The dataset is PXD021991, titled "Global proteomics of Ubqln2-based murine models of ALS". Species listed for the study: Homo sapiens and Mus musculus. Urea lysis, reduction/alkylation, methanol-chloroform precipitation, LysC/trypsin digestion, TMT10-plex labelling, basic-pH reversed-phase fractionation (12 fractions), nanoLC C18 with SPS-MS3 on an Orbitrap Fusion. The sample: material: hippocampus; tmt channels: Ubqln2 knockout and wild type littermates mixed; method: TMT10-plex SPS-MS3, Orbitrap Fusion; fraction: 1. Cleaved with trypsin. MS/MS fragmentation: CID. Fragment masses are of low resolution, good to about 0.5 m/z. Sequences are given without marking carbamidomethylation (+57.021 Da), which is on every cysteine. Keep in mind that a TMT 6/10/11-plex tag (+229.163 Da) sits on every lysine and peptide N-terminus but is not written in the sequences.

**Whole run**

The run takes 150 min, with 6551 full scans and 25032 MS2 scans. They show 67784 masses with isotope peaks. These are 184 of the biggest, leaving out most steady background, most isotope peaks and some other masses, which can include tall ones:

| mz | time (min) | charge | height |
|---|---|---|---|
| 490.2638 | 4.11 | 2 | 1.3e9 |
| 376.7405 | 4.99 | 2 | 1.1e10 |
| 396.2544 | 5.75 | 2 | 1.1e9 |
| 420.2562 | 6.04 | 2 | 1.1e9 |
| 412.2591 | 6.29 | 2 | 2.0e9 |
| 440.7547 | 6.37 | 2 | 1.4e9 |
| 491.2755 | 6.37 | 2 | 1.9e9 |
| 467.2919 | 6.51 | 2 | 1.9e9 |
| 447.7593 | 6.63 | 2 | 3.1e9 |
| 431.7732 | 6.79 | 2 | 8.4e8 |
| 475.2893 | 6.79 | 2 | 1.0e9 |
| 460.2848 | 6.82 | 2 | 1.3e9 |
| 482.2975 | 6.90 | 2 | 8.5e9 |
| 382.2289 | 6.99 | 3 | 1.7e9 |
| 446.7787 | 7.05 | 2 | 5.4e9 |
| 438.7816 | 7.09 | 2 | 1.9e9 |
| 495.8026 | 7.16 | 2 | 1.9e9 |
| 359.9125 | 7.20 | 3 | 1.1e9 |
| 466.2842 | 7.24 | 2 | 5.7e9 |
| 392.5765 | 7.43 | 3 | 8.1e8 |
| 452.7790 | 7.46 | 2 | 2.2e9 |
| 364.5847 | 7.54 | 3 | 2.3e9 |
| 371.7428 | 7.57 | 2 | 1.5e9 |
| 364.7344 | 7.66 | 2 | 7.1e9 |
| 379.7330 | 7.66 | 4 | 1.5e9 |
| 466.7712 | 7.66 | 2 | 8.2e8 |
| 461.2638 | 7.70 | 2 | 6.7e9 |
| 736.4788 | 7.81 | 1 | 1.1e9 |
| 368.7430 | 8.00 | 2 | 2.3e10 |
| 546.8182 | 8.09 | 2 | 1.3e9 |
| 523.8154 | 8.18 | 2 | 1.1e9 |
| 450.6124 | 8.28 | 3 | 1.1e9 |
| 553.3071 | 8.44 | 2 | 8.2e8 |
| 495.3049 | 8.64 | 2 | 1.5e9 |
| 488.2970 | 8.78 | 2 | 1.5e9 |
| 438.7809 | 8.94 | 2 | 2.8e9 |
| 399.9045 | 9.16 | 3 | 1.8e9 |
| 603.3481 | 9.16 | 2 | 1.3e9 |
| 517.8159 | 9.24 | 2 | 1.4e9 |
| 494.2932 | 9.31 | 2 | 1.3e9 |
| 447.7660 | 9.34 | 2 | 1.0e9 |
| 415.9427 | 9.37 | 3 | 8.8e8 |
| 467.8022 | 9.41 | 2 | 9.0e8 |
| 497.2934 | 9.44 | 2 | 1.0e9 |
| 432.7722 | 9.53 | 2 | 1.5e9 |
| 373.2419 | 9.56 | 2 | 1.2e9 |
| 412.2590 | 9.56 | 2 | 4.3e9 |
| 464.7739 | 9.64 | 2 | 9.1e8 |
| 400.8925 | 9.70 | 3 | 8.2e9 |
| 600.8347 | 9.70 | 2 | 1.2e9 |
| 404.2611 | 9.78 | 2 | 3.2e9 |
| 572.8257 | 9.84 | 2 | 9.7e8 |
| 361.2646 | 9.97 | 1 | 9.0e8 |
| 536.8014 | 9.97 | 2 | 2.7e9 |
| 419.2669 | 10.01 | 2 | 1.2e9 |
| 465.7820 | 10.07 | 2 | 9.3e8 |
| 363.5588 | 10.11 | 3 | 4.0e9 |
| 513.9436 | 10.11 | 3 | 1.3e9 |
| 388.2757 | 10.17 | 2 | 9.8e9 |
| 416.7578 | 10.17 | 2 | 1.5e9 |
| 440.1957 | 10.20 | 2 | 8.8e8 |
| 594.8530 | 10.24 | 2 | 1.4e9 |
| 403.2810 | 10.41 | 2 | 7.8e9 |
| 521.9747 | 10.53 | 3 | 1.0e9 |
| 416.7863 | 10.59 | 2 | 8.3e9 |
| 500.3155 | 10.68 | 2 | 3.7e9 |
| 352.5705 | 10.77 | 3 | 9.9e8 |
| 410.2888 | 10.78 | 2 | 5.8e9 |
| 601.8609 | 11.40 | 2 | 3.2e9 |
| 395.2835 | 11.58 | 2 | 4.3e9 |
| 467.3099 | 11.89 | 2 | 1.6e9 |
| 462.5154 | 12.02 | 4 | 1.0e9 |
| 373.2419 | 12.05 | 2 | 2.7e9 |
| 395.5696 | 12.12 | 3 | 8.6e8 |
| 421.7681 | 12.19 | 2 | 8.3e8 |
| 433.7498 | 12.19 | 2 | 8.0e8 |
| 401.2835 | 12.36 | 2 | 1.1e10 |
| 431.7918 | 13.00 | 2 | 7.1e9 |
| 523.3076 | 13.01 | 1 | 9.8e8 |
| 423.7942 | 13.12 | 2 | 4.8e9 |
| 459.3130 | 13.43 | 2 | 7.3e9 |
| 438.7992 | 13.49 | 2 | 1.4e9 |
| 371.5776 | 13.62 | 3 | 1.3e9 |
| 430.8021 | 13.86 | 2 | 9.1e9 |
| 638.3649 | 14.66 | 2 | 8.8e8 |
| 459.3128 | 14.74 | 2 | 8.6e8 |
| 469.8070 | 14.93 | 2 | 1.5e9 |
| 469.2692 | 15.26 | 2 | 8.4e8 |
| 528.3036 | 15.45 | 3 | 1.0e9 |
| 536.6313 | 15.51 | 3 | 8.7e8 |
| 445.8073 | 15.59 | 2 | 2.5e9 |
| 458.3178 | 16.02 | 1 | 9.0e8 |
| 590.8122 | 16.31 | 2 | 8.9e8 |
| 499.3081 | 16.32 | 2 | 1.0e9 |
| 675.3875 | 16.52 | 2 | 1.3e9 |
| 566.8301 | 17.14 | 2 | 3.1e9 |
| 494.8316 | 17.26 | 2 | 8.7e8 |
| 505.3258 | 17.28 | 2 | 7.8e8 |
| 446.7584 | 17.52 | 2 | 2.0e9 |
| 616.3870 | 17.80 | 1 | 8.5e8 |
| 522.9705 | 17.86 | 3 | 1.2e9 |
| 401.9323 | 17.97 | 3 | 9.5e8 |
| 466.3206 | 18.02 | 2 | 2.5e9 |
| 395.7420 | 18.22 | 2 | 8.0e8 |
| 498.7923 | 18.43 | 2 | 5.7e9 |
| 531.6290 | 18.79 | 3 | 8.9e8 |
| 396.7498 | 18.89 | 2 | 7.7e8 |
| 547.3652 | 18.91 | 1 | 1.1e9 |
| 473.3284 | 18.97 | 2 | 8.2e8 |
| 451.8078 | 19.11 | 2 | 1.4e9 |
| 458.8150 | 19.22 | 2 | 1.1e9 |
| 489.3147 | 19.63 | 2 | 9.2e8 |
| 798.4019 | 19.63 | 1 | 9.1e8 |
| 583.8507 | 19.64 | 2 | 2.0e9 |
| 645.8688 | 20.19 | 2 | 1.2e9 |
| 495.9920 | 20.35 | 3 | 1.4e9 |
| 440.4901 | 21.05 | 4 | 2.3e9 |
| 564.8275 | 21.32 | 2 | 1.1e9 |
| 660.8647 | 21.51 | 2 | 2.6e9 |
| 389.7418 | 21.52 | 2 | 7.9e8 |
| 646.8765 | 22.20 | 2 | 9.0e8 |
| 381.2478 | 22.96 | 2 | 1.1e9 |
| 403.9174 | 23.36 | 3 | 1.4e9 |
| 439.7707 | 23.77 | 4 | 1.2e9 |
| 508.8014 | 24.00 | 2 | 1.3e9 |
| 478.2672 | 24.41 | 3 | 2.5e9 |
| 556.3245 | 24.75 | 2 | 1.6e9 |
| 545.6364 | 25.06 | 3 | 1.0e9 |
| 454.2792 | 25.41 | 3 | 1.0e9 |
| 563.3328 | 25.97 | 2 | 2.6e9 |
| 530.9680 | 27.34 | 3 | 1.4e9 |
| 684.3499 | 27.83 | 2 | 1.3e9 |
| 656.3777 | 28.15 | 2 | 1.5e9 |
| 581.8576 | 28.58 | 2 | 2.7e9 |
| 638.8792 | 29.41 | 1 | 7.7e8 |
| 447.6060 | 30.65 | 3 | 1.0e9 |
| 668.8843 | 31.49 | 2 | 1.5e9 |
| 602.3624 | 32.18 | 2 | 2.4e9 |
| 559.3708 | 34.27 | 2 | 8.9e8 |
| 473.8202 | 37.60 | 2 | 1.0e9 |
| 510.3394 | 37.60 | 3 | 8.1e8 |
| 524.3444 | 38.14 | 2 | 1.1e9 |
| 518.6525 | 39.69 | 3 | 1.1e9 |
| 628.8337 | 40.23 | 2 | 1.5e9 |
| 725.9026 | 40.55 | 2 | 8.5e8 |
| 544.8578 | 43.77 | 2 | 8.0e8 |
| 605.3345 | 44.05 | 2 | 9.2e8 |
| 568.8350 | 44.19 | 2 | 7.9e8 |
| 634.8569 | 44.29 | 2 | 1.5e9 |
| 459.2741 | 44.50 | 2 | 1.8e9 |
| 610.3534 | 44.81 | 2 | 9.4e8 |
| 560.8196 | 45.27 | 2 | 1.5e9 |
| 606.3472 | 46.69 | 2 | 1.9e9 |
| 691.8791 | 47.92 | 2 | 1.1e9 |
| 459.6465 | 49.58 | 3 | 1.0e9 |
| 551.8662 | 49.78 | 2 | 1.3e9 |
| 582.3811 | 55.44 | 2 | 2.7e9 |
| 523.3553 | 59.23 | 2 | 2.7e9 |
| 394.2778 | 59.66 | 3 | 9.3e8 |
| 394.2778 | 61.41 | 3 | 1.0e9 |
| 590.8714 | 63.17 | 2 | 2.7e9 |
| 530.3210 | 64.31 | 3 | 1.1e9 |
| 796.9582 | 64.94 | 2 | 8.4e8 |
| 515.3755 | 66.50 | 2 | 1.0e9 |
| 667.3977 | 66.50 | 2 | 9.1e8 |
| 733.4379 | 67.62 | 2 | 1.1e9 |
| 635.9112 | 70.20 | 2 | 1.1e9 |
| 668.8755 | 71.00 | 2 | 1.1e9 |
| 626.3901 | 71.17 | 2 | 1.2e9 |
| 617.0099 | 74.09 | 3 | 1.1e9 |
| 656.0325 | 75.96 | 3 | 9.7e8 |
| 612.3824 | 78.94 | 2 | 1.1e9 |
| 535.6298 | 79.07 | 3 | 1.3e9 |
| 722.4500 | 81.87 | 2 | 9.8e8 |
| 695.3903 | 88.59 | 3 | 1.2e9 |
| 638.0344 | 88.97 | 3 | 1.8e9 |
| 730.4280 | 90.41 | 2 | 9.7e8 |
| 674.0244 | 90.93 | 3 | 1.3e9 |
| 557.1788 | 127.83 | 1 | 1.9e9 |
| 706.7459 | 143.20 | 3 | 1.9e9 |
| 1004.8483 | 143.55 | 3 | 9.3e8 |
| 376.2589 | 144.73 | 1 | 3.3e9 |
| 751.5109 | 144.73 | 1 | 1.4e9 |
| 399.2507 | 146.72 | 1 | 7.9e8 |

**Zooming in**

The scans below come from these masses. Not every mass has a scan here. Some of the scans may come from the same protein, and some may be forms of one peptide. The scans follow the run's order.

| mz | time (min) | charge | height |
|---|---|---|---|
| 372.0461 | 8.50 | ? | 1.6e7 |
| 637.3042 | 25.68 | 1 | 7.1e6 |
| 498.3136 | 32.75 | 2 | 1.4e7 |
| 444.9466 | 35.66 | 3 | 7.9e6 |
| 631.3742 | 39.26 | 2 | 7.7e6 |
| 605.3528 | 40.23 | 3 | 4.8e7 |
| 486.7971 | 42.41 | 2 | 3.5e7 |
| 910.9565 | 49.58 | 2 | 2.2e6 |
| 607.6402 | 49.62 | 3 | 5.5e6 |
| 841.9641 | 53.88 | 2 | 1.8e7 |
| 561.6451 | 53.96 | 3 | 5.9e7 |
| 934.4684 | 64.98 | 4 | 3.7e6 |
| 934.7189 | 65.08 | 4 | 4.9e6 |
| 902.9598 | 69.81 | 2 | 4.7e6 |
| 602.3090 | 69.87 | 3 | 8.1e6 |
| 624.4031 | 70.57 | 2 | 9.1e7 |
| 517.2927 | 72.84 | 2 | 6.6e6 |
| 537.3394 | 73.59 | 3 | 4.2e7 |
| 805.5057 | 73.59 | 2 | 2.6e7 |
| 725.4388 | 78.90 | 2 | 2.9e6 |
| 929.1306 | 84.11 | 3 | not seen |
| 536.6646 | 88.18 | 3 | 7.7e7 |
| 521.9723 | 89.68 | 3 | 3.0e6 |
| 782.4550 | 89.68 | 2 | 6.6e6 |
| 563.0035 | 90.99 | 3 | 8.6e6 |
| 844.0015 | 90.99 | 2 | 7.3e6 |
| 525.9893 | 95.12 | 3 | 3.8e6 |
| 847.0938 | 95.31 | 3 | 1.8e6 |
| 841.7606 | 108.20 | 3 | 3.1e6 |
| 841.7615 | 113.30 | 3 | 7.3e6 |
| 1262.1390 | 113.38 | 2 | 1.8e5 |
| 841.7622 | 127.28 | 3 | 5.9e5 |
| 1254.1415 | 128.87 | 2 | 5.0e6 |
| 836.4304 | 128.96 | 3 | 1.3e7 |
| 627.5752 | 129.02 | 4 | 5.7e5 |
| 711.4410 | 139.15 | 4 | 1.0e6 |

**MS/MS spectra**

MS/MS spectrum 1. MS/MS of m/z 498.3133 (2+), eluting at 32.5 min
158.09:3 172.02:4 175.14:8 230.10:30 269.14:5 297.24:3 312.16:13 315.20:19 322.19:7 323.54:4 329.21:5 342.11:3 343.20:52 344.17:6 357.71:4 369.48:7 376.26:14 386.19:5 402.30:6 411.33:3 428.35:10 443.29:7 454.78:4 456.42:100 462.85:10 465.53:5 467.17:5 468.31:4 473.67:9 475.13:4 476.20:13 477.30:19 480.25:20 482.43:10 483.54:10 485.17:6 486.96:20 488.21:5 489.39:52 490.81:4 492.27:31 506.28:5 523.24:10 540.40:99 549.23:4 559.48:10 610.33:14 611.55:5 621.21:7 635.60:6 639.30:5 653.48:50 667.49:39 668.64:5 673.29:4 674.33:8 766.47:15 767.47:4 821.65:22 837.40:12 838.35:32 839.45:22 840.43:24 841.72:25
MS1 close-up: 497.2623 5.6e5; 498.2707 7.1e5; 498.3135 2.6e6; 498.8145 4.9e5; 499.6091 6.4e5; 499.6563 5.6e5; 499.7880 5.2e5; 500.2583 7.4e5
Identified fragments: y1 +R = 175.14, y3 +PG = 329.21, y4 +G = 386.19, y5 +G = 443.29, y6 +P = 540.40, y7 +L = 653.48, b1 +L = 343.20, b2 +L = 456.42, b5 +PGG = 667.49, b7 +PG = 821.65, y1-NH3 = 158.09, y3-NH3 = 312.16, y6-NH3 = 523.24, a1 = 315.20, a2 = 428.35, prec-H2O(2+) = 489.39, b5 13C = 668.64
Potential peptides:
1) LLPGGPGR	almost certain
From: Leucine-rich PPR motif-containing protein, mitochondrial (LRPPRC, P42704, Homo sapiens) (or a close relative)

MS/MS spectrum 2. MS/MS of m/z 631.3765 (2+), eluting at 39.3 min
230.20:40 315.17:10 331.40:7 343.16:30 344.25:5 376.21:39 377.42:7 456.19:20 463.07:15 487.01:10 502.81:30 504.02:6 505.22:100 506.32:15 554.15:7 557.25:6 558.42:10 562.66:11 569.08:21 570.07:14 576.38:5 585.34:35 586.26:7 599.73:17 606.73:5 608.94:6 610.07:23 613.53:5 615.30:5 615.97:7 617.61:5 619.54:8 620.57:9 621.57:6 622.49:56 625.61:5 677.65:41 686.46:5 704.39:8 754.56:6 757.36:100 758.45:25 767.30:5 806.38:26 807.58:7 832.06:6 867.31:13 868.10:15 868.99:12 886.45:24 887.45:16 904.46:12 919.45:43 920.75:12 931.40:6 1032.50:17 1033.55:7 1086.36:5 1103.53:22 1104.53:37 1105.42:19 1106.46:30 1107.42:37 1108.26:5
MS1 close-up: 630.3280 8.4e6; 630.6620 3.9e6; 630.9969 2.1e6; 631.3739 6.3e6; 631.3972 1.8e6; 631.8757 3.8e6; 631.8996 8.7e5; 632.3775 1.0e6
Identified fragments: y1 +K = 376.21, y2 +E = 505.22, y5 +EGD = 806.38, y6 +L = 919.45, b1 +L = 343.16, b2 +L = 456.19, b3 +E = 585.34, b5 +GD = 757.36, b6 +E = 886.45, a1 = 315.17, a3 = 557.25, prec-H2O(2+) = 622.49, y2 13C = 506.32, b3 13C = 586.26, b5 13C = 758.45, b6 13C = 887.45
Potential peptides:
1) LLEGDEK	almost certain
From: Receptor tyrosine-protein kinase erbB-4 (Erbb4, Q61527)

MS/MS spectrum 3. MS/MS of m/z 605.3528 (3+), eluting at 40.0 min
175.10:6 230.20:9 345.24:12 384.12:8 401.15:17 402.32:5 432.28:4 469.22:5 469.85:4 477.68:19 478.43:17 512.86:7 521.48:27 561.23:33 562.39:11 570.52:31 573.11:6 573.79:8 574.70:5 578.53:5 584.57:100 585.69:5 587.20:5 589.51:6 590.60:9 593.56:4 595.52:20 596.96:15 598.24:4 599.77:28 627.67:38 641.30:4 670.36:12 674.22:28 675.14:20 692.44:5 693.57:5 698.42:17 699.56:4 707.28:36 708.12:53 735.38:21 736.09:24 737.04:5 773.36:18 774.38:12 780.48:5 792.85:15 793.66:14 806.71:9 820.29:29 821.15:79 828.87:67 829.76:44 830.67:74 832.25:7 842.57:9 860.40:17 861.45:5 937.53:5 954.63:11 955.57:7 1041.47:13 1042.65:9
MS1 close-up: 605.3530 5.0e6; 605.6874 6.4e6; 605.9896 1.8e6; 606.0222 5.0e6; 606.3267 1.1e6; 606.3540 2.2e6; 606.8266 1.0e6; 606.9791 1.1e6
Identified fragments: y7 = 954.63, y7(2+) = 477.68, y8 +S = 1041.47, y8(2+) = 521.48, y12(2+) = 735.38, b1 +D = 345.24, b3 +EV = 573.11, b5 +IS = 773.36, b6 +S = 860.40, y7-NH3 = 937.53, b9-H2O(2+) = 590.60, b5 13C = 774.38, b6 13C = 861.45, y8 13C = 1042.65
Potential peptides:
1) DEVISSLSHAIGK	about even
From: Centrosomal protein POC5 (POC5, Q8NA72, Homo sapiens), if the peptide is right

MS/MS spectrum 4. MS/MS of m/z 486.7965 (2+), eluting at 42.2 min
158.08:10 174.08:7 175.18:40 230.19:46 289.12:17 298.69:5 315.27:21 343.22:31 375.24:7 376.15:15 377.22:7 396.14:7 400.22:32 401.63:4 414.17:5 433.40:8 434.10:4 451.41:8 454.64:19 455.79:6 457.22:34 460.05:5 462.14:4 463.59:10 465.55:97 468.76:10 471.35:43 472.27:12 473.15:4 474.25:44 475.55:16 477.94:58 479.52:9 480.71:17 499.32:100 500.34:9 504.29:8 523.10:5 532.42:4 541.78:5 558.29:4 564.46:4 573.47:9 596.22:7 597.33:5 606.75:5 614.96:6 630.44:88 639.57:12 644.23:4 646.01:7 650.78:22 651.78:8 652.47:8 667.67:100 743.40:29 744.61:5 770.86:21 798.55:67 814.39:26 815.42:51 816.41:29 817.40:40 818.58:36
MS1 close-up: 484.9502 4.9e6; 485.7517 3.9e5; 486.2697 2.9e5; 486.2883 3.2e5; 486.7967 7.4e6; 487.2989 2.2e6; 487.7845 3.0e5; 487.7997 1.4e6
Identified fragments: y1 +R = 175.18, y4 +PAM = 474.25, y5 +V = 573.47, y6 +G = 630.44, b1 +L = 343.22, b2 +G = 400.22, b3 +V = 499.32, b6 +PAM = 798.55, y1-NH3 = 158.08, y2-NH3 = 289.12, a1 = 315.27, a3 = 471.35, prec-H2O(2+) = 477.94, b3 13C = 500.34
Potential peptides:
1) LGVPAMR	almost certain
From: Isoform 4 of Microtubule-associated protein 4 (Map4, P27546-4) (or a close relative)

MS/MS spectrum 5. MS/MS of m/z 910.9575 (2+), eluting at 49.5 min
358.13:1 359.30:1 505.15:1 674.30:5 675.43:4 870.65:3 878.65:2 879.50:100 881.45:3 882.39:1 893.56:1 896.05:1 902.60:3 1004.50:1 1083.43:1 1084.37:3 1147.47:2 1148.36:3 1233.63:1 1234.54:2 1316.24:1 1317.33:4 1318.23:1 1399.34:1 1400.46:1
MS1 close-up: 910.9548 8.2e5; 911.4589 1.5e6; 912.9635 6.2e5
Identified fragments: y6 = 674.30, b1 +Q = 358.13, b2 +M[+15.9949] = 505.15, b8 = 1147.47, prec-NH3(2+) = 902.60
Potential peptides:
1) QM[+15.9949]PSESLEPAFSPR	highly likely
From: BRISC complex subunit Abraxas 2 (Abraxas2, Q3TCJ1)

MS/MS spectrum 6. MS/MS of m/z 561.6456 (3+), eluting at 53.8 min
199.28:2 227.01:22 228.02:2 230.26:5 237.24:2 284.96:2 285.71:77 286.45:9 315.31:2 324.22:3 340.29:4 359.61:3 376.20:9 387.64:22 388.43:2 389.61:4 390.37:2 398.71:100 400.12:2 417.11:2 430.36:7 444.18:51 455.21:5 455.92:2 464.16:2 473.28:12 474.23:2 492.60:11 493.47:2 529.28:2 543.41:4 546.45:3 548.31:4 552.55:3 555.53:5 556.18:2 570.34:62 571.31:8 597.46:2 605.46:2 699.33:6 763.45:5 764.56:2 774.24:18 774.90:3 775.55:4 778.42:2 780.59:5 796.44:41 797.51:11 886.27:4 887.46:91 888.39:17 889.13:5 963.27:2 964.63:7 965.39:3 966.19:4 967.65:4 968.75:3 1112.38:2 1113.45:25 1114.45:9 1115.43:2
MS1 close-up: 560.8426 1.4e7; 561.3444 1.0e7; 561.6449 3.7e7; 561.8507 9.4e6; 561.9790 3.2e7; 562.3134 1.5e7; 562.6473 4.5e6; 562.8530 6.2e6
Identified fragments: y1 +K = 376.20, y3 +PP = 570.34, y3(2+) = 285.71, y4 +E = 699.33, y5 +P = 796.44, y5(2+) = 398.71, b5 = 774.24, b5(2+) = 387.64, b6 +L = 887.46, b6(2+) = 444.18, b7(2+) +P = 492.60, b8 +E = 1113.45, b8-H2O(2+) = 548.31, y2 or b2 = 473.28, y3 13C = 571.31, y5 13C = 797.51, b6 13C = 888.39, b8 13C = 1114.45
Potential peptides:
1) DQGPM[+15.9949]LPEPPK	almost certain
From: Microtubule-associated protein 6 (Map6, Q7TSJ2)

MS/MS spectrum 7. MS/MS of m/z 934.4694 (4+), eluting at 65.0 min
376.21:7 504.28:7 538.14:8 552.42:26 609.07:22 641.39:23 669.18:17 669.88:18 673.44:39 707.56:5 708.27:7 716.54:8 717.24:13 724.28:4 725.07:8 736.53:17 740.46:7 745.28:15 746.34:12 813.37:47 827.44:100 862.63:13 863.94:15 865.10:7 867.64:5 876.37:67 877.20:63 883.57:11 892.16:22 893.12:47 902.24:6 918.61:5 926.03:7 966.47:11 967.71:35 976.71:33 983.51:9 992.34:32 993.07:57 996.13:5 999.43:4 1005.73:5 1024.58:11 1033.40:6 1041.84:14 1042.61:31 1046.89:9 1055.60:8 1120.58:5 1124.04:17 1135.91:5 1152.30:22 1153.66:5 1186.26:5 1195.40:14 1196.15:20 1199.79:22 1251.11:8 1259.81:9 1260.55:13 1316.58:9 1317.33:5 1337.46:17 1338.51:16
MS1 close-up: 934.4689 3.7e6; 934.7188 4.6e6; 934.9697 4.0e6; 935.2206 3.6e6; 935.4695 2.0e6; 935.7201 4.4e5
Identified fragments: y1 +K = 376.21, y2 +Q = 504.28, y3 +H = 641.39, y4 +V = 740.46, y6 +NL = 967.71, y7 +G = 1024.58, y8 +E = 1153.66, y12(2+) = 813.37, y13(2+) +T = 863.94, y16(2+) +ISG = 992.34, y18(2+) +YV = 1124.04, y19(2+) +G = 1152.30, y21(2+) +ES = 1260.55, y22(2+) +L = 1316.58, b7 = 966.47, b8(2+) +H = 552.42, b9(2+) +L = 609.07, b10(2+) +E = 673.44, b11(2+) +S = 717.24, b12(2+) +G = 745.28, b14(2+) +YV = 876.37, b16(2+) +IS = 976.71, b18(2+) +GT = 1055.60, b20(2+) +CQ = 1199.79, y16-H2O(2+) = 983.51, y21-H2O(2+) = 1251.11, b17-H2O(2+) = 996.13
Potential peptides:
1) AYQETSGHLESGYVISGTCQPSEGNLVHQK	almost certain
From: Isoform 4 of Microtubule-associated protein 4 (Map4, P27546-4) (or a close relative)

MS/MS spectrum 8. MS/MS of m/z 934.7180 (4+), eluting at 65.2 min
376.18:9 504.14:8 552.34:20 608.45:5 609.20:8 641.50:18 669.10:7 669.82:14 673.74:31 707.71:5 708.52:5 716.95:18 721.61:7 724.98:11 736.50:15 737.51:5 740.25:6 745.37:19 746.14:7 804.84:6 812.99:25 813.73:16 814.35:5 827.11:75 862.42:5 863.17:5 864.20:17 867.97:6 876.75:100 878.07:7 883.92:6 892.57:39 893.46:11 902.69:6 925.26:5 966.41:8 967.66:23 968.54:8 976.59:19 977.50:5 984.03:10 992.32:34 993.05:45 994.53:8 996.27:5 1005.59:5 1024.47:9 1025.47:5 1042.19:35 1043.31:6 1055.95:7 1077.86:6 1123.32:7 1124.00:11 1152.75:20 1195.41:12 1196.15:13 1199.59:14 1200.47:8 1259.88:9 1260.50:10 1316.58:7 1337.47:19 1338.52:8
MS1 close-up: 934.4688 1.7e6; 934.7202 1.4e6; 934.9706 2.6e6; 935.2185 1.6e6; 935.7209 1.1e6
Identified fragments: y1 +K = 376.18, y3 +HQ = 641.50, y6 +NLV = 967.66, y7 +G = 1024.47, y12(2+) = 813.73, y13(2+) +T = 864.20, y16(2+) +ISG = 992.32, y17(2+) +V = 1042.19, y18(2+) +Y = 1124.00, y21(2+) +ESG = 1260.50, y22(2+) +L = 1316.58, b4 = 721.61, b7 +TSG = 966.41, b8(2+) +H = 552.34, b9(2+) +L = 609.20, b10(2+) +E = 673.74, b11(2+) +S = 716.95, b12(2+) +G = 745.37, b13(2+) +Y = 827.11, b14(2+) +V = 876.75, b16(2+) +IS = 976.59, y14(2+) or b6-NH3 = 892.57, b20(2+) or b9-NH3 = 1199.59, y6 13C = 968.54, y7 13C = 1025.47
Potential peptides:
1) AYQETSGHLESGYVISGTCQPSEGNLVHQK picked at isotope +1	more likely than not
2) AYQETSGHLESGYVISGTCQPSEGN[+0.9840]LVHQK	less likely
From: Isoform 4 of Microtubule-associated protein 4 (Map4, P27546-4) (or a close relative)

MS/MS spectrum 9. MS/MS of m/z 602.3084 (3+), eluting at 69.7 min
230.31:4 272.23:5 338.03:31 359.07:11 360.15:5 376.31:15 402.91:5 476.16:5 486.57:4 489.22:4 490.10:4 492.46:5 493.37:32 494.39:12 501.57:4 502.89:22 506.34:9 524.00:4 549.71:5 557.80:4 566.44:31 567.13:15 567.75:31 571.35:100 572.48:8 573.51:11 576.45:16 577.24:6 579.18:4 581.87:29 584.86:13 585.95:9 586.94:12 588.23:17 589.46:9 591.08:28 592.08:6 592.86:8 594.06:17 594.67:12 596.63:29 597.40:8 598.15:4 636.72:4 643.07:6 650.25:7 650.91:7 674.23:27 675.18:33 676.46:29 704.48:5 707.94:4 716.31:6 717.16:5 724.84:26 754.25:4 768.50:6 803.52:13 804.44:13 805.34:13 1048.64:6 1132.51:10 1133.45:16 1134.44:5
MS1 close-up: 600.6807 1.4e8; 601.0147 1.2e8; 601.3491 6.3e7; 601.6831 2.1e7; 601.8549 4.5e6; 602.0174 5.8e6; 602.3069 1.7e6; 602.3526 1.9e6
Identified fragments: y2 +PR = 272.23, y3 +S = 359.07, y4 +F = 506.34, y6 +PA = 674.23, y6(2+) = 338.03, y7 +E = 803.52, y10 +ESL = 1132.51, y10(2+) = 567.13, y13(2+) +MPS = 724.84, b8(2+) = 566.44, prec-H2O(3+) = 596.63
Potential peptides:
1) QMPSESLEPAFSPR	almost certain
From: BRISC complex subunit Abraxas 2 (Abraxas2, Q3TCJ1)

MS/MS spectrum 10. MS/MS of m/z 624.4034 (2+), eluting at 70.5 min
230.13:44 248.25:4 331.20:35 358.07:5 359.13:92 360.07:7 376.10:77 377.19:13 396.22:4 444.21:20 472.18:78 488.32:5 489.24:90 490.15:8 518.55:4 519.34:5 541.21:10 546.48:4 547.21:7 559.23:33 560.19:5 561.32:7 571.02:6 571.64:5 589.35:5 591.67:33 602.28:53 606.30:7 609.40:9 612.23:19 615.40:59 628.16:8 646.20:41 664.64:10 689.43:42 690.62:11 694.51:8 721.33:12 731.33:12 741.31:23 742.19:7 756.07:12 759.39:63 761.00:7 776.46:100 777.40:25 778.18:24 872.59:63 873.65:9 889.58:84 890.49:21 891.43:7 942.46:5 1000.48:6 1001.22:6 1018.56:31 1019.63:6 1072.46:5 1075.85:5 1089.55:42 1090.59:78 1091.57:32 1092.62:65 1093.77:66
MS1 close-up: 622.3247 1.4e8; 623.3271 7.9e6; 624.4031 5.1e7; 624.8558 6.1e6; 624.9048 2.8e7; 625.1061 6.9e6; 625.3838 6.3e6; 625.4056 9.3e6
Identified fragments: y1 +K = 376.10, y2 +L = 489.24, y3 +I = 602.28, y4 +S = 689.43, y5 +S = 776.46, y6 +I = 889.58, b1 +E = 359.13, b2 +I = 472.18, b3 +S = 559.23, b4 +S = 646.20, b5 +I = 759.39, b6 +L = 872.59, b3-H2O = 541.21, b5-H2O = 741.31, a1 = 331.20, a2 = 444.21, a5 = 731.33, prec-H2O(2+) = 615.40, b1 13C = 360.07, y1 13C = 377.19, y2 13C = 490.15, b3 13C = 560.19, y4 13C = 690.62, b5-H2O 13C = 742.19, y5 13C = 777.40, b6 13C = 873.65, y6 13C = 890.49
Potential peptides:
1) EISSILK	less likely
2) ELSSIIK	less likely
3) ELSSILK	less likely
Mass alone cannot separate the I and L versions.
From: Centrosomal protein of 170 kDa protein B (Cep170b, Q80U49) (or a close relative)

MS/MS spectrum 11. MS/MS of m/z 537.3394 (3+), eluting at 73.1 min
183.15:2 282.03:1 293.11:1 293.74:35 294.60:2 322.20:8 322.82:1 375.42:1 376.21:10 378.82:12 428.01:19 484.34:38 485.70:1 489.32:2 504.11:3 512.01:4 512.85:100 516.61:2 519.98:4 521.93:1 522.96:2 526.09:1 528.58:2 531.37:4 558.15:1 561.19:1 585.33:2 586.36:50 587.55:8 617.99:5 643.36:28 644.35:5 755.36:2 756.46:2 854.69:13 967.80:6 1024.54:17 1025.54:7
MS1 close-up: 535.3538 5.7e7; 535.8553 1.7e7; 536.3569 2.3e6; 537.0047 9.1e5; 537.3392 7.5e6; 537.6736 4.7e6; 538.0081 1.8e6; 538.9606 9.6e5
Identified fragments: y1 +K = 376.21, y2 +I = 489.32, y3 +P = 586.36, y3(2+) = 293.74, y4 +G = 643.36, y4(2+) = 322.20, y5(2+) +L = 378.82, b5 = 755.36, b7(2+) +VL = 484.34, b8 +G = 1024.54, b8(2+) = 512.85, b10(2+) +PI = 617.99, b6(2+) or y6(2+) = 428.01, y3 13C = 587.55, y4 13C = 644.35, b8 13C = 1025.54
Potential peptides:
1) NQSPVVLGPIK	almost certain
From: Microtubule-associated protein 6 (Map6, Q7TSJ2)

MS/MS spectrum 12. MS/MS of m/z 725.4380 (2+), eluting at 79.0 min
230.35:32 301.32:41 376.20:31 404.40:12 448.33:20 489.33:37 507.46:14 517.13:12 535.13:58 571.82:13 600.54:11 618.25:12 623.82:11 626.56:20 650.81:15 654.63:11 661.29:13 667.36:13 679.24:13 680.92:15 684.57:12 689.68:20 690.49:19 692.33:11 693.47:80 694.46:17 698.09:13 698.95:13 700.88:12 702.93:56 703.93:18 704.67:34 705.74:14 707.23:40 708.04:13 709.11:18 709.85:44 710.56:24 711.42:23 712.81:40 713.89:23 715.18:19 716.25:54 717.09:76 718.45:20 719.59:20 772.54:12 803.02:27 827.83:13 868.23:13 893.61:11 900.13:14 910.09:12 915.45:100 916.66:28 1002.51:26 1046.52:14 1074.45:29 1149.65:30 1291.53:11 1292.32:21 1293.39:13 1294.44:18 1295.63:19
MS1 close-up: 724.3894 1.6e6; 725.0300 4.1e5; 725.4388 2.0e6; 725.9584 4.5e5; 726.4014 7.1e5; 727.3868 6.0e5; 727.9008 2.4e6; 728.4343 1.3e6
Identified fragments: no assignments
Potential peptides: unassigned

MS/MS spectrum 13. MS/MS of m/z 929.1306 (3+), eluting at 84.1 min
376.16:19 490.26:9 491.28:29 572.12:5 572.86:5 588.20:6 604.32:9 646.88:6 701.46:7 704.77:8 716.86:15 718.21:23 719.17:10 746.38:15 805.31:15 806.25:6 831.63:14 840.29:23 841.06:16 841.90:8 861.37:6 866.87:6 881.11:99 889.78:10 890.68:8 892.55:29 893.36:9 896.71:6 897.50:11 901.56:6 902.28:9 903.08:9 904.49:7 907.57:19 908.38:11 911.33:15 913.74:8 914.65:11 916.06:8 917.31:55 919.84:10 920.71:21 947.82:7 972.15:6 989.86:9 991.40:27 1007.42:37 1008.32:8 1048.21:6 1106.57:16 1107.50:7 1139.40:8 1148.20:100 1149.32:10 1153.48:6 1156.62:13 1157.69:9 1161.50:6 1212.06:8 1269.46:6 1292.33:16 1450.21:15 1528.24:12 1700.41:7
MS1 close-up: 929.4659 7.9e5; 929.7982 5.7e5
Identified fragments: y1 +K = 376.16, y2 +D = 491.28, y3 +I = 604.32, y4 +N = 718.21, y5 +S = 805.31, y6 +S = 892.55, y7 +D = 1007.42, y8 +V = 1106.57, b5 = 746.38, b9 = 1048.21, b10 +L = 1161.50, b11 +M = 1292.33, b11(2+) = 646.88, b15(2+) = 840.29, b16(2+) +V = 889.78, b21(2+) = 1148.20, b13-H2O(2+) = 716.86, b16-H2O(2+) = 881.11, y4 13C = 719.17, y5 13C = 806.25, y6 13C = 893.36, y7 13C = 1008.32, y8 13C = 1107.50
Potential peptides:
1) ACDGIGTGSLMSAQTVDSSNIDK	almost certain
From: Receptor tyrosine-protein kinase erbB-4 (Erbb4, Q61527)

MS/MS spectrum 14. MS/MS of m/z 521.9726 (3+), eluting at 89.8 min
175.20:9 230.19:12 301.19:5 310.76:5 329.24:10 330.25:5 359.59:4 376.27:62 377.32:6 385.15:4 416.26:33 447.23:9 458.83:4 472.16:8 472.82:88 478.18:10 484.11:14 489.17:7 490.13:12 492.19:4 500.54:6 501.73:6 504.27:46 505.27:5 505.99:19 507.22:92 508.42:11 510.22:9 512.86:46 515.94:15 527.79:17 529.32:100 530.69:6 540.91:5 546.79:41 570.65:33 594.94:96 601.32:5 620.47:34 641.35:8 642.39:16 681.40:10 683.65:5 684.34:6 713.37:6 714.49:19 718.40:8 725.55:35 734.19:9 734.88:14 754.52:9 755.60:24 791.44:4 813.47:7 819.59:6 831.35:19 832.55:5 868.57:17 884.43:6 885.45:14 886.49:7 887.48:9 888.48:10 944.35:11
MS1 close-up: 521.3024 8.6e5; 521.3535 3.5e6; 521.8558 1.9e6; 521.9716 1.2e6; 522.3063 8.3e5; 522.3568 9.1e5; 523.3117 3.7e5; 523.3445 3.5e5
Identified fragments: y1 +K = 376.27, y2 +M = 507.22, y3 +L = 620.47, y3(2+) = 310.76, b4 = 718.40, b4(2+) = 359.59, b5 +L = 831.35, b5(2+) = 416.26, b6 +L = 944.35, b6(2+) = 472.82, b7(2+) +L = 529.32, b8(2+) +M = 594.94, b5-H2O = 813.47, prec-H2O(3+) = 515.94, y1 13C = 377.32, y2 13C = 508.42
Potential peptides:
1) CAQELLLMK	almost certain
From: Gem-associated protein 5 (Gemin5, Q8BX17)

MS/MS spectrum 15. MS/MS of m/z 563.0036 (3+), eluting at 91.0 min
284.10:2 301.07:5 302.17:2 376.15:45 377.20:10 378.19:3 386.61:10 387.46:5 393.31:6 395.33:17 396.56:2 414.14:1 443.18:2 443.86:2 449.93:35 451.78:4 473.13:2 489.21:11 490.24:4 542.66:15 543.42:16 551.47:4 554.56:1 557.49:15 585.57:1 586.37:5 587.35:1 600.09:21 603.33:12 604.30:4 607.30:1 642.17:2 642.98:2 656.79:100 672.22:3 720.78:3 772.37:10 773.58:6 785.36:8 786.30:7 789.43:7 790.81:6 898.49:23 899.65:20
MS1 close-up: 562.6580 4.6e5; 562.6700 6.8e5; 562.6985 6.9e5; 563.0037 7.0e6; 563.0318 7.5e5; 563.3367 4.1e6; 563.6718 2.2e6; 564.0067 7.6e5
Identified fragments: y1 +K = 376.15, y2 +I = 489.21, y3 +N = 603.33, y4 +W = 789.43, y4(2+) = 395.33, y5(2+) +I = 451.78, b1 +A = 301.07, b4 +QNE = 672.22, b5 +L = 785.36, b5(2+) = 393.31, b6 +I = 898.49, b6(2+) = 449.93, b7(2+) +W = 542.66, b8(2+) +N = 600.09, b9(2+) +I = 656.79, y3-NH3 = 586.37, y4-NH3 = 772.37, y1 13C = 377.20, y2 13C = 490.24, y3-NH3 13C = 587.35, y3 13C = 604.30
Potential peptides:
1) AQNELIWNIK	almost certain
From: Poly [ADP-ribose] polymerase 1 (Parp1, P11103)

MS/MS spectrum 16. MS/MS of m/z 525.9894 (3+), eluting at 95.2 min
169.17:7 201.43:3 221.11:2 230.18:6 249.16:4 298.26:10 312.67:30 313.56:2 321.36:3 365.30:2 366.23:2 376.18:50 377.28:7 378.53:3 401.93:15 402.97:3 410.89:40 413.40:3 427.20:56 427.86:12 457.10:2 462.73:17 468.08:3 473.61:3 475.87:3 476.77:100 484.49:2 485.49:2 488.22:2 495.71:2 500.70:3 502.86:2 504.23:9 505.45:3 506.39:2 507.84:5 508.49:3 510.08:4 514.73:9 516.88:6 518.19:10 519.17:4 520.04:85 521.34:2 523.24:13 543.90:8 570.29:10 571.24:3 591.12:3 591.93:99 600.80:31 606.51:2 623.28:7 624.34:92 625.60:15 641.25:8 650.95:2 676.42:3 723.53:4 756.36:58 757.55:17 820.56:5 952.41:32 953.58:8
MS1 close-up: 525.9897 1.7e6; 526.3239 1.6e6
Identified fragments: y1 +K = 376.18, y2 +F = 523.24, y3 +T = 624.34, y3(2+) = 312.67, y5 +PV = 820.56, y5(2+) = 410.89, y7(2+) +AD = 504.23, b3 +NII = 570.29, b4 +A = 641.25, b5 +D = 756.36, b6(2+) +P = 427.20, b7 +V = 952.41, b7(2+) = 476.77, b9(2+) +TF = 600.80, b4-H2O = 623.28, b8-H2O(2+) = 518.19, b9-H2O(2+) = 591.93, prec-H2O(3+) = 520.04, y1 13C = 377.28, b3 13C = 571.24, b5 13C = 757.55, b7 13C = 953.58
Potential peptides:
1) NIIADPVTFK	almost certain
From: Neurexin-3 (Nrxn3, Q6P9K9) (or a close relative)

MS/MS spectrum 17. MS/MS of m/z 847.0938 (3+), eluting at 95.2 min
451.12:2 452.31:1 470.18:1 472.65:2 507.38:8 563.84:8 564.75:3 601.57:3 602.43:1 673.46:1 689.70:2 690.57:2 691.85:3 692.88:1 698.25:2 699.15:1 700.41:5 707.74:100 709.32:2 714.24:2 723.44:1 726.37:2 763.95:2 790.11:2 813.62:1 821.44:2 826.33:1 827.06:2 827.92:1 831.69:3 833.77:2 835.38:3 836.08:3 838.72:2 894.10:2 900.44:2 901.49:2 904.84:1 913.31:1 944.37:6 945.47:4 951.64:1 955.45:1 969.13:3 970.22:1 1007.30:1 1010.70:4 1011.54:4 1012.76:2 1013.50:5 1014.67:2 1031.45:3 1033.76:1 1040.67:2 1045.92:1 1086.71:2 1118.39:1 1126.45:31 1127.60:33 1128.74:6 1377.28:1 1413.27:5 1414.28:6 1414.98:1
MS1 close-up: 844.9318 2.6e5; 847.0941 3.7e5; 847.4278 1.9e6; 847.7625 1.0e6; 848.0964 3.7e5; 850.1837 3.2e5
Identified fragments: y6 = 700.41, y8 +PM[+15.9949] = 944.37, y8(2+) = 472.65, y9 +S = 1031.45, y13(2+) = 707.74, b6 = 900.44, b8 +LL = 1126.45, b8(2+) = 563.84, b16(2+) = 969.13, b7(2+) or y9-H2O(2+) = 507.38, y8 13C = 945.47
Potential peptides:
1) EELPSDLLPPTSSPM[+15.9949]PSPM[+15.9949]PR	highly likely
From: Isoform 4 of Microtubule-associated protein 4 (Map4, P27546-4) (or a close relative)

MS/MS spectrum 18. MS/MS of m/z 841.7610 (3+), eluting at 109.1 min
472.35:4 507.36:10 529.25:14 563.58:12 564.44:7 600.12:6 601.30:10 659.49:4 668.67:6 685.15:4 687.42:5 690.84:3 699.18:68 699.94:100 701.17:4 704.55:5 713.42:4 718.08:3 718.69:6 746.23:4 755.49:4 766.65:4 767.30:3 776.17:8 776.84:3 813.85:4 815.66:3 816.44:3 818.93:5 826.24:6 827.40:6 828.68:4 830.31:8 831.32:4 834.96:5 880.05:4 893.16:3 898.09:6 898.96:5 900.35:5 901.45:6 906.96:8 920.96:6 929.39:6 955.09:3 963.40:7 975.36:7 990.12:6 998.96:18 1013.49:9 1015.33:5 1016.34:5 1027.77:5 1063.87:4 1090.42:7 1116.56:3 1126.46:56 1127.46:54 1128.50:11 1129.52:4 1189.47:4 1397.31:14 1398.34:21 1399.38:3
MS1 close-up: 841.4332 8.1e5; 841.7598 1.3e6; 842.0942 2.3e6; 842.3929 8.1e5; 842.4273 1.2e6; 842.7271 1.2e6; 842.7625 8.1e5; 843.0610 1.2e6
Against scan 17, the neutral mass is about 16.00 Da lighter. Recurring here: scan 17's b6 and b8(2+). Moved by the same mass: that scan's y9 to 1015.33.
Identified fragments: y9 = 1015.33, y13 = 1397.31, y13(2+) = 699.18, b3 +EEL = 601.30, b6 +PSD = 900.35, b7 +L = 1013.49, b7(2+) = 507.36, b8(2+) +L = 563.58, b5-H2O = 767.30, b8 or b19(2+) = 1126.46
Potential peptides:
1) EELPSDLLPPTSSPMPSPM[+15.9949]PR	more likely than not
2) EELPSDLLPPTSSPM[+15.9949]PSPMPR	less likely
Same sequence; the site is what is uncertain.
From: Isoform 4 of Microtubule-associated protein 4 (Map4, P27546-4) (or a close relative)

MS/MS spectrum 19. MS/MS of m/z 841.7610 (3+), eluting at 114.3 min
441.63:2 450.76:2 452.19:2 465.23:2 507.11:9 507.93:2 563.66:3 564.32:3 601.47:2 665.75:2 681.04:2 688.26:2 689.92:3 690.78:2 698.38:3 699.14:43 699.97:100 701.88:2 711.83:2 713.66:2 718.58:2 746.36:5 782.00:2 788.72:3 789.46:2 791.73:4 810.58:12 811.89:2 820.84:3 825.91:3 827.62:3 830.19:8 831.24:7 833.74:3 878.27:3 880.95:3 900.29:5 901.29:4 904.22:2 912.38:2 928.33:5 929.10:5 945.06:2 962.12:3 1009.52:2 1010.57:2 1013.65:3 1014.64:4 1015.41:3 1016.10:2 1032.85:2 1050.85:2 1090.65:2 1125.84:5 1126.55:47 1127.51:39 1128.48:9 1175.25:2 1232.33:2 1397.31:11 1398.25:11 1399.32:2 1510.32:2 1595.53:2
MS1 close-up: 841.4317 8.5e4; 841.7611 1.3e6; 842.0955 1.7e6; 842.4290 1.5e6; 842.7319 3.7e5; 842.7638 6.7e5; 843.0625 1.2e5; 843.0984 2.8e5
Identified fragments: y8 = 928.33, y13 = 1397.31, y13(2+) = 699.14, y18(2+) = 962.12, b4 = 698.38, b6 +SD = 900.29, b7(2+) +L = 507.11, b15(2+) = 912.38, b13-H2O(2+) = 789.46, b8 or b19(2+) = 1126.55, y13 13C = 1398.25
Potential peptides:
1) EELPSDLLPPTSSPMPSPM[+15.9949]PR	highly likely
From: Isoform 4 of Microtubule-associated protein 4 (Map4, P27546-4) (or a close relative)

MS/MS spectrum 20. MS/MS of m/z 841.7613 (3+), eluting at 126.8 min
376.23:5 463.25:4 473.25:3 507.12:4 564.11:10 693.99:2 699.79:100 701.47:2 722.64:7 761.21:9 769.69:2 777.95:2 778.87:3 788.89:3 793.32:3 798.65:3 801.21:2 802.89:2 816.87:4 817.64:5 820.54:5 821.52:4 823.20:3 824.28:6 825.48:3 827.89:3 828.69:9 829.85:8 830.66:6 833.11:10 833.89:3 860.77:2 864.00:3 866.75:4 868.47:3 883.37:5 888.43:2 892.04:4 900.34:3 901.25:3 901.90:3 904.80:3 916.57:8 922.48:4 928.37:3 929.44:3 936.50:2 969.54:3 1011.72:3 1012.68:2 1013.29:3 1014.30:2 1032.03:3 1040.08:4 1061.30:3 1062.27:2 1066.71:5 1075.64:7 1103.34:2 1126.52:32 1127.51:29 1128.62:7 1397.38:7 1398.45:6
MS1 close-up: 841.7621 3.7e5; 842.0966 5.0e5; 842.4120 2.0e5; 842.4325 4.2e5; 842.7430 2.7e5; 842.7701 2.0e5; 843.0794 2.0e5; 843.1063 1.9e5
Identified fragments: y8 = 928.37, y13(2+) = 699.79, b6 = 900.34, b8(2+) +LL = 564.11, b8 or b19(2+) = 1126.52
Potential peptides:
1) EELPSDLLPPTSSPM[+15.9949]PSPMPR	about even
2) EELPSDLLPPTSSPMPSPM[+15.9949]PR	less likely
Same sequence; the site is what is uncertain.
From: Isoform 4 of Microtubule-associated protein 4 (Map4, P27546-4) (or a close relative), if the peptide is right

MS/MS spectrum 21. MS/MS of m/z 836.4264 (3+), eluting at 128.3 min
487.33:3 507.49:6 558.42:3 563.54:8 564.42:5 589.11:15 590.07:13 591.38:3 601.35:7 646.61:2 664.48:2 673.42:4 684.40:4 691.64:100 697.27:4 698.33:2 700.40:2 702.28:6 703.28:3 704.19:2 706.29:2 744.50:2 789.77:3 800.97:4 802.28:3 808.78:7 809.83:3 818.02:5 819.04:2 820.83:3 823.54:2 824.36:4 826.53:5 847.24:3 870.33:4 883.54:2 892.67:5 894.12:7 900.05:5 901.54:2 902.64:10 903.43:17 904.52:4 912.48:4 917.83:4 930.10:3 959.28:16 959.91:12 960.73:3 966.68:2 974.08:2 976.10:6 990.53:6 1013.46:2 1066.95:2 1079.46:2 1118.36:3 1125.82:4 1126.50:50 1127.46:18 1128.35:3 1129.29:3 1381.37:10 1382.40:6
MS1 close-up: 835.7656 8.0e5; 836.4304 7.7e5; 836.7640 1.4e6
Identified fragments: y13 = 1381.37, y13(2+) = 691.64, b3 +EEL = 601.35, b7 = 1013.46, b8 +L = 1126.50, b15-H2O(2+) = 903.43, b8 13C = 1127.46, y13 13C = 1382.40
Potential peptides:
1) EELPSDLLPPTSSPMPSPMPR	highly likely
From: Isoform 4 of Microtubule-associated protein 4 (Map4, P27546-4) (or a close relative)

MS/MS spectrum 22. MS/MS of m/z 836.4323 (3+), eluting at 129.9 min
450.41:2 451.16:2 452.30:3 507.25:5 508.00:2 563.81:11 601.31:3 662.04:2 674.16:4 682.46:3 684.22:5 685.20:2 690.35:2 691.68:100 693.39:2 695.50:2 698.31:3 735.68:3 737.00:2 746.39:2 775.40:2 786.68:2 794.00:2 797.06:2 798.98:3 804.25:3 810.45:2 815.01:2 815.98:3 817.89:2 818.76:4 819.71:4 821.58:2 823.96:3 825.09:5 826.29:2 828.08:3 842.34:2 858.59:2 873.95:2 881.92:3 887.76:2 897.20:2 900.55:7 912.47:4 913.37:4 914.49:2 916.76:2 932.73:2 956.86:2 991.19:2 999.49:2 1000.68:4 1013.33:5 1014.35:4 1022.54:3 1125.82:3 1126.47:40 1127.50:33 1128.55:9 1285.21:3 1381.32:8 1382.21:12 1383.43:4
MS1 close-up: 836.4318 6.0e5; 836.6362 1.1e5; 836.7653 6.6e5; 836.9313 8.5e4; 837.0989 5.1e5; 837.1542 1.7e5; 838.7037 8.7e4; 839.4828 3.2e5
The same precursor as scan 21, but 2 min later. Shared peaks include that scan's b3, b7, b8 and y13(2+).
Identified fragments: y6 = 684.22, y13(2+) = 691.68, y15(2+) +LL = 804.25, b3 +EEL = 601.31, b4 +P = 698.31, b7 +SDL = 1013.33, b8 +L = 1126.47, b8(2+) = 563.81, y6 13C = 685.20, b8 13C = 1127.50
Potential peptides:
1) EELPSDLLPPTSSPMPSPMPR	highly likely
From: Isoform 4 of Microtubule-associated protein 4 (Map4, P27546-4) (or a close relative)

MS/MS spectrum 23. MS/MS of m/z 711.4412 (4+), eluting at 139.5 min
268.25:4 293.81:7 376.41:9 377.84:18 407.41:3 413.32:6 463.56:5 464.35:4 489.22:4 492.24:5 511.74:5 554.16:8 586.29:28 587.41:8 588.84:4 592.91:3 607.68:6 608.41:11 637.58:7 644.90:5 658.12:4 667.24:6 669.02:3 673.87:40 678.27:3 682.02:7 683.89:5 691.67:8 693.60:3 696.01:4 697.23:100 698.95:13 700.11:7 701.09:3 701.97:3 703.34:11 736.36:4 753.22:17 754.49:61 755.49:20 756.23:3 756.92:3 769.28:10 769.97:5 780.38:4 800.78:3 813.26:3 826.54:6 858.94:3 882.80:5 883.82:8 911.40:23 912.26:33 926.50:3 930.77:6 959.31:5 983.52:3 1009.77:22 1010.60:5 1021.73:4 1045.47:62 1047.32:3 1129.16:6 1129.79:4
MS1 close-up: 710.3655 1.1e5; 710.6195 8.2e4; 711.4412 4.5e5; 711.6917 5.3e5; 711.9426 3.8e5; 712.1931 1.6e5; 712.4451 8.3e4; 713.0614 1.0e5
Identified fragments: y1 +K = 376.41, y2 +I = 489.22, y3 +P = 586.29, y5 +PA = 754.49, y5(2+) = 377.84, y8 +PVA = 1021.73, y14(2+) = 930.77, b7 = 926.50, b8 +G = 983.52, b11(2+) +PVK = 769.28, b12(2+) +D = 826.54, b14(2+) +LG = 911.40, b16(2+) +PV = 1009.77, b17(2+) +A = 1045.47, b19(2+) +PA = 1129.16, y3 13C = 587.41, y5 13C = 755.49
Potential peptides:
1) DQGAVLLGPVKDLGPVAPAPIK	almost certain
From: Microtubule-associated protein 6 (Map6, Q7TSJ2)

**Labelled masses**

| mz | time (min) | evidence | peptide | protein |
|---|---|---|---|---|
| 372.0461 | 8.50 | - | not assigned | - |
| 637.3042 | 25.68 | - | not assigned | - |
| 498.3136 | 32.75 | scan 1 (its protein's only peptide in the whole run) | LLPGGPGR | LRPPRC (or a close relative) (rests on one peptide) |
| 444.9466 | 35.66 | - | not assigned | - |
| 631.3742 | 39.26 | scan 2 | LLEGDEK | Erbb4 |
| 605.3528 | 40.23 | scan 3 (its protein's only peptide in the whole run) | DEVISSLSHAIGK (only a guess) | POC5, if the peptide is right (rests on one peptide) |
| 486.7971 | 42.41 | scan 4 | LGVPAMR | Map4 (or a close relative) |
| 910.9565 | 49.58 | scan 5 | QM[+15.9949]PSESLEPAFSPR | Abraxas2 |
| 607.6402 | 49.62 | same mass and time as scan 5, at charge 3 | QM[+15.9949]PSESLEPAFSPR | Abraxas2 |
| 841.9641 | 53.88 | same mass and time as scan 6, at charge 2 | DQGPM[+15.9949]LPEPPK | Map6 |
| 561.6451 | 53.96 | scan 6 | DQGPM[+15.9949]LPEPPK | Map6 |
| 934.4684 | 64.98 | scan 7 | AYQETSGHLESGYVISGTCQPSEGNLVHQK | Map4 (or a close relative) |
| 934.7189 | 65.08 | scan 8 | AYQETSGHLESGYVISGTCQPSEGNLVHQK picked at isotope +1 (modification uncertain) | Map4 (or a close relative) |
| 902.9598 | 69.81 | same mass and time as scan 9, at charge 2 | QMPSESLEPAFSPR | Abraxas2 |
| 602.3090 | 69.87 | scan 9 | QMPSESLEPAFSPR | Abraxas2 |
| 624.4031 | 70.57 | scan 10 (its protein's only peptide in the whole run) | EISSILK (I or L uncertain) | Cep170b (or a close relative) (rests on one peptide) |
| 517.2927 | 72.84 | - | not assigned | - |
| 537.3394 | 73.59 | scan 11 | NQSPVVLGPIK | Map6 |
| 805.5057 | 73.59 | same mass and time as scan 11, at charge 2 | NQSPVVLGPIK | Map6 |
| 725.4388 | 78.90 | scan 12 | not assigned | - |
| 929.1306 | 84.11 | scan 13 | ACDGIGTGSLMSAQTVDSSNIDK | Erbb4 |
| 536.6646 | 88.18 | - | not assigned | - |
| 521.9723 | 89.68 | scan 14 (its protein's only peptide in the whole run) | CAQELLLMK | Gemin5 (rests on one peptide) |
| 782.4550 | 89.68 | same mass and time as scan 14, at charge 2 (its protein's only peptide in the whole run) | CAQELLLMK | Gemin5 (rests on one peptide) |
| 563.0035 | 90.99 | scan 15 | AQNELIWNIK | Parp1 |
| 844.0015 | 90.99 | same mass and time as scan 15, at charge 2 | AQNELIWNIK | Parp1 |
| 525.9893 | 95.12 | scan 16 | NIIADPVTFK | Nrxn3 (or a close relative) |
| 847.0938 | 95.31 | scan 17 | EELPSDLLPPTSSPM[+15.9949]PSPM[+15.9949]PR | Map4 (or a close relative) |
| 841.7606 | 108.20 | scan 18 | EELPSDLLPPTSSPMPSPM[+15.9949]PR (site uncertain) | Map4 (or a close relative) |
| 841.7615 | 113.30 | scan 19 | EELPSDLLPPTSSPMPSPM[+15.9949]PR | Map4 (or a close relative) |
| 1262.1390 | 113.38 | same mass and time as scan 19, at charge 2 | EELPSDLLPPTSSPMPSPM[+15.9949]PR | Map4 (or a close relative) |
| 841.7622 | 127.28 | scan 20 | EELPSDLLPPTSSPM[+15.9949]PSPMPR (only a guess) | Map4 (or a close relative), if the peptide is right |
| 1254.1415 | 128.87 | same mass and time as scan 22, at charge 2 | EELPSDLLPPTSSPMPSPMPR | Map4 (or a close relative) |
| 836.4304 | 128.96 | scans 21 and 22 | EELPSDLLPPTSSPMPSPMPR | Map4 (or a close relative) |
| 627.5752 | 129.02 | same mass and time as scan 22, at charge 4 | EELPSDLLPPTSSPMPSPMPR | Map4 (or a close relative) |
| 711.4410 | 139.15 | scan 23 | DQGAVLLGPVKDLGPVAPAPIK | Map6 |

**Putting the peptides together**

- Scans 2 and 13: 2 peptides of Receptor tyrosine-protein kinase erbB-4 (Erbb4, Q61527). These scans cover residues 333-355 and 867-873 of its 1308 residues.
- Scans 4, 7, 8, 17, 18, 19, 21 and 22: 3 peptides of Isoform 4 of Microtubule-associated protein 4 (Map4, P27546-4). These scans cover residues 100-129, 322-342 and 344-350 of its 902 residues. Each could also come from a close relative. Scan 20 may belong here too.
- Scans 6, 11 and 23: 3 peptides of Microtubule-associated protein 6 (Map6, Q7TSJ2). These scans cover residues 641-662 and 819-840 of its 906 residues.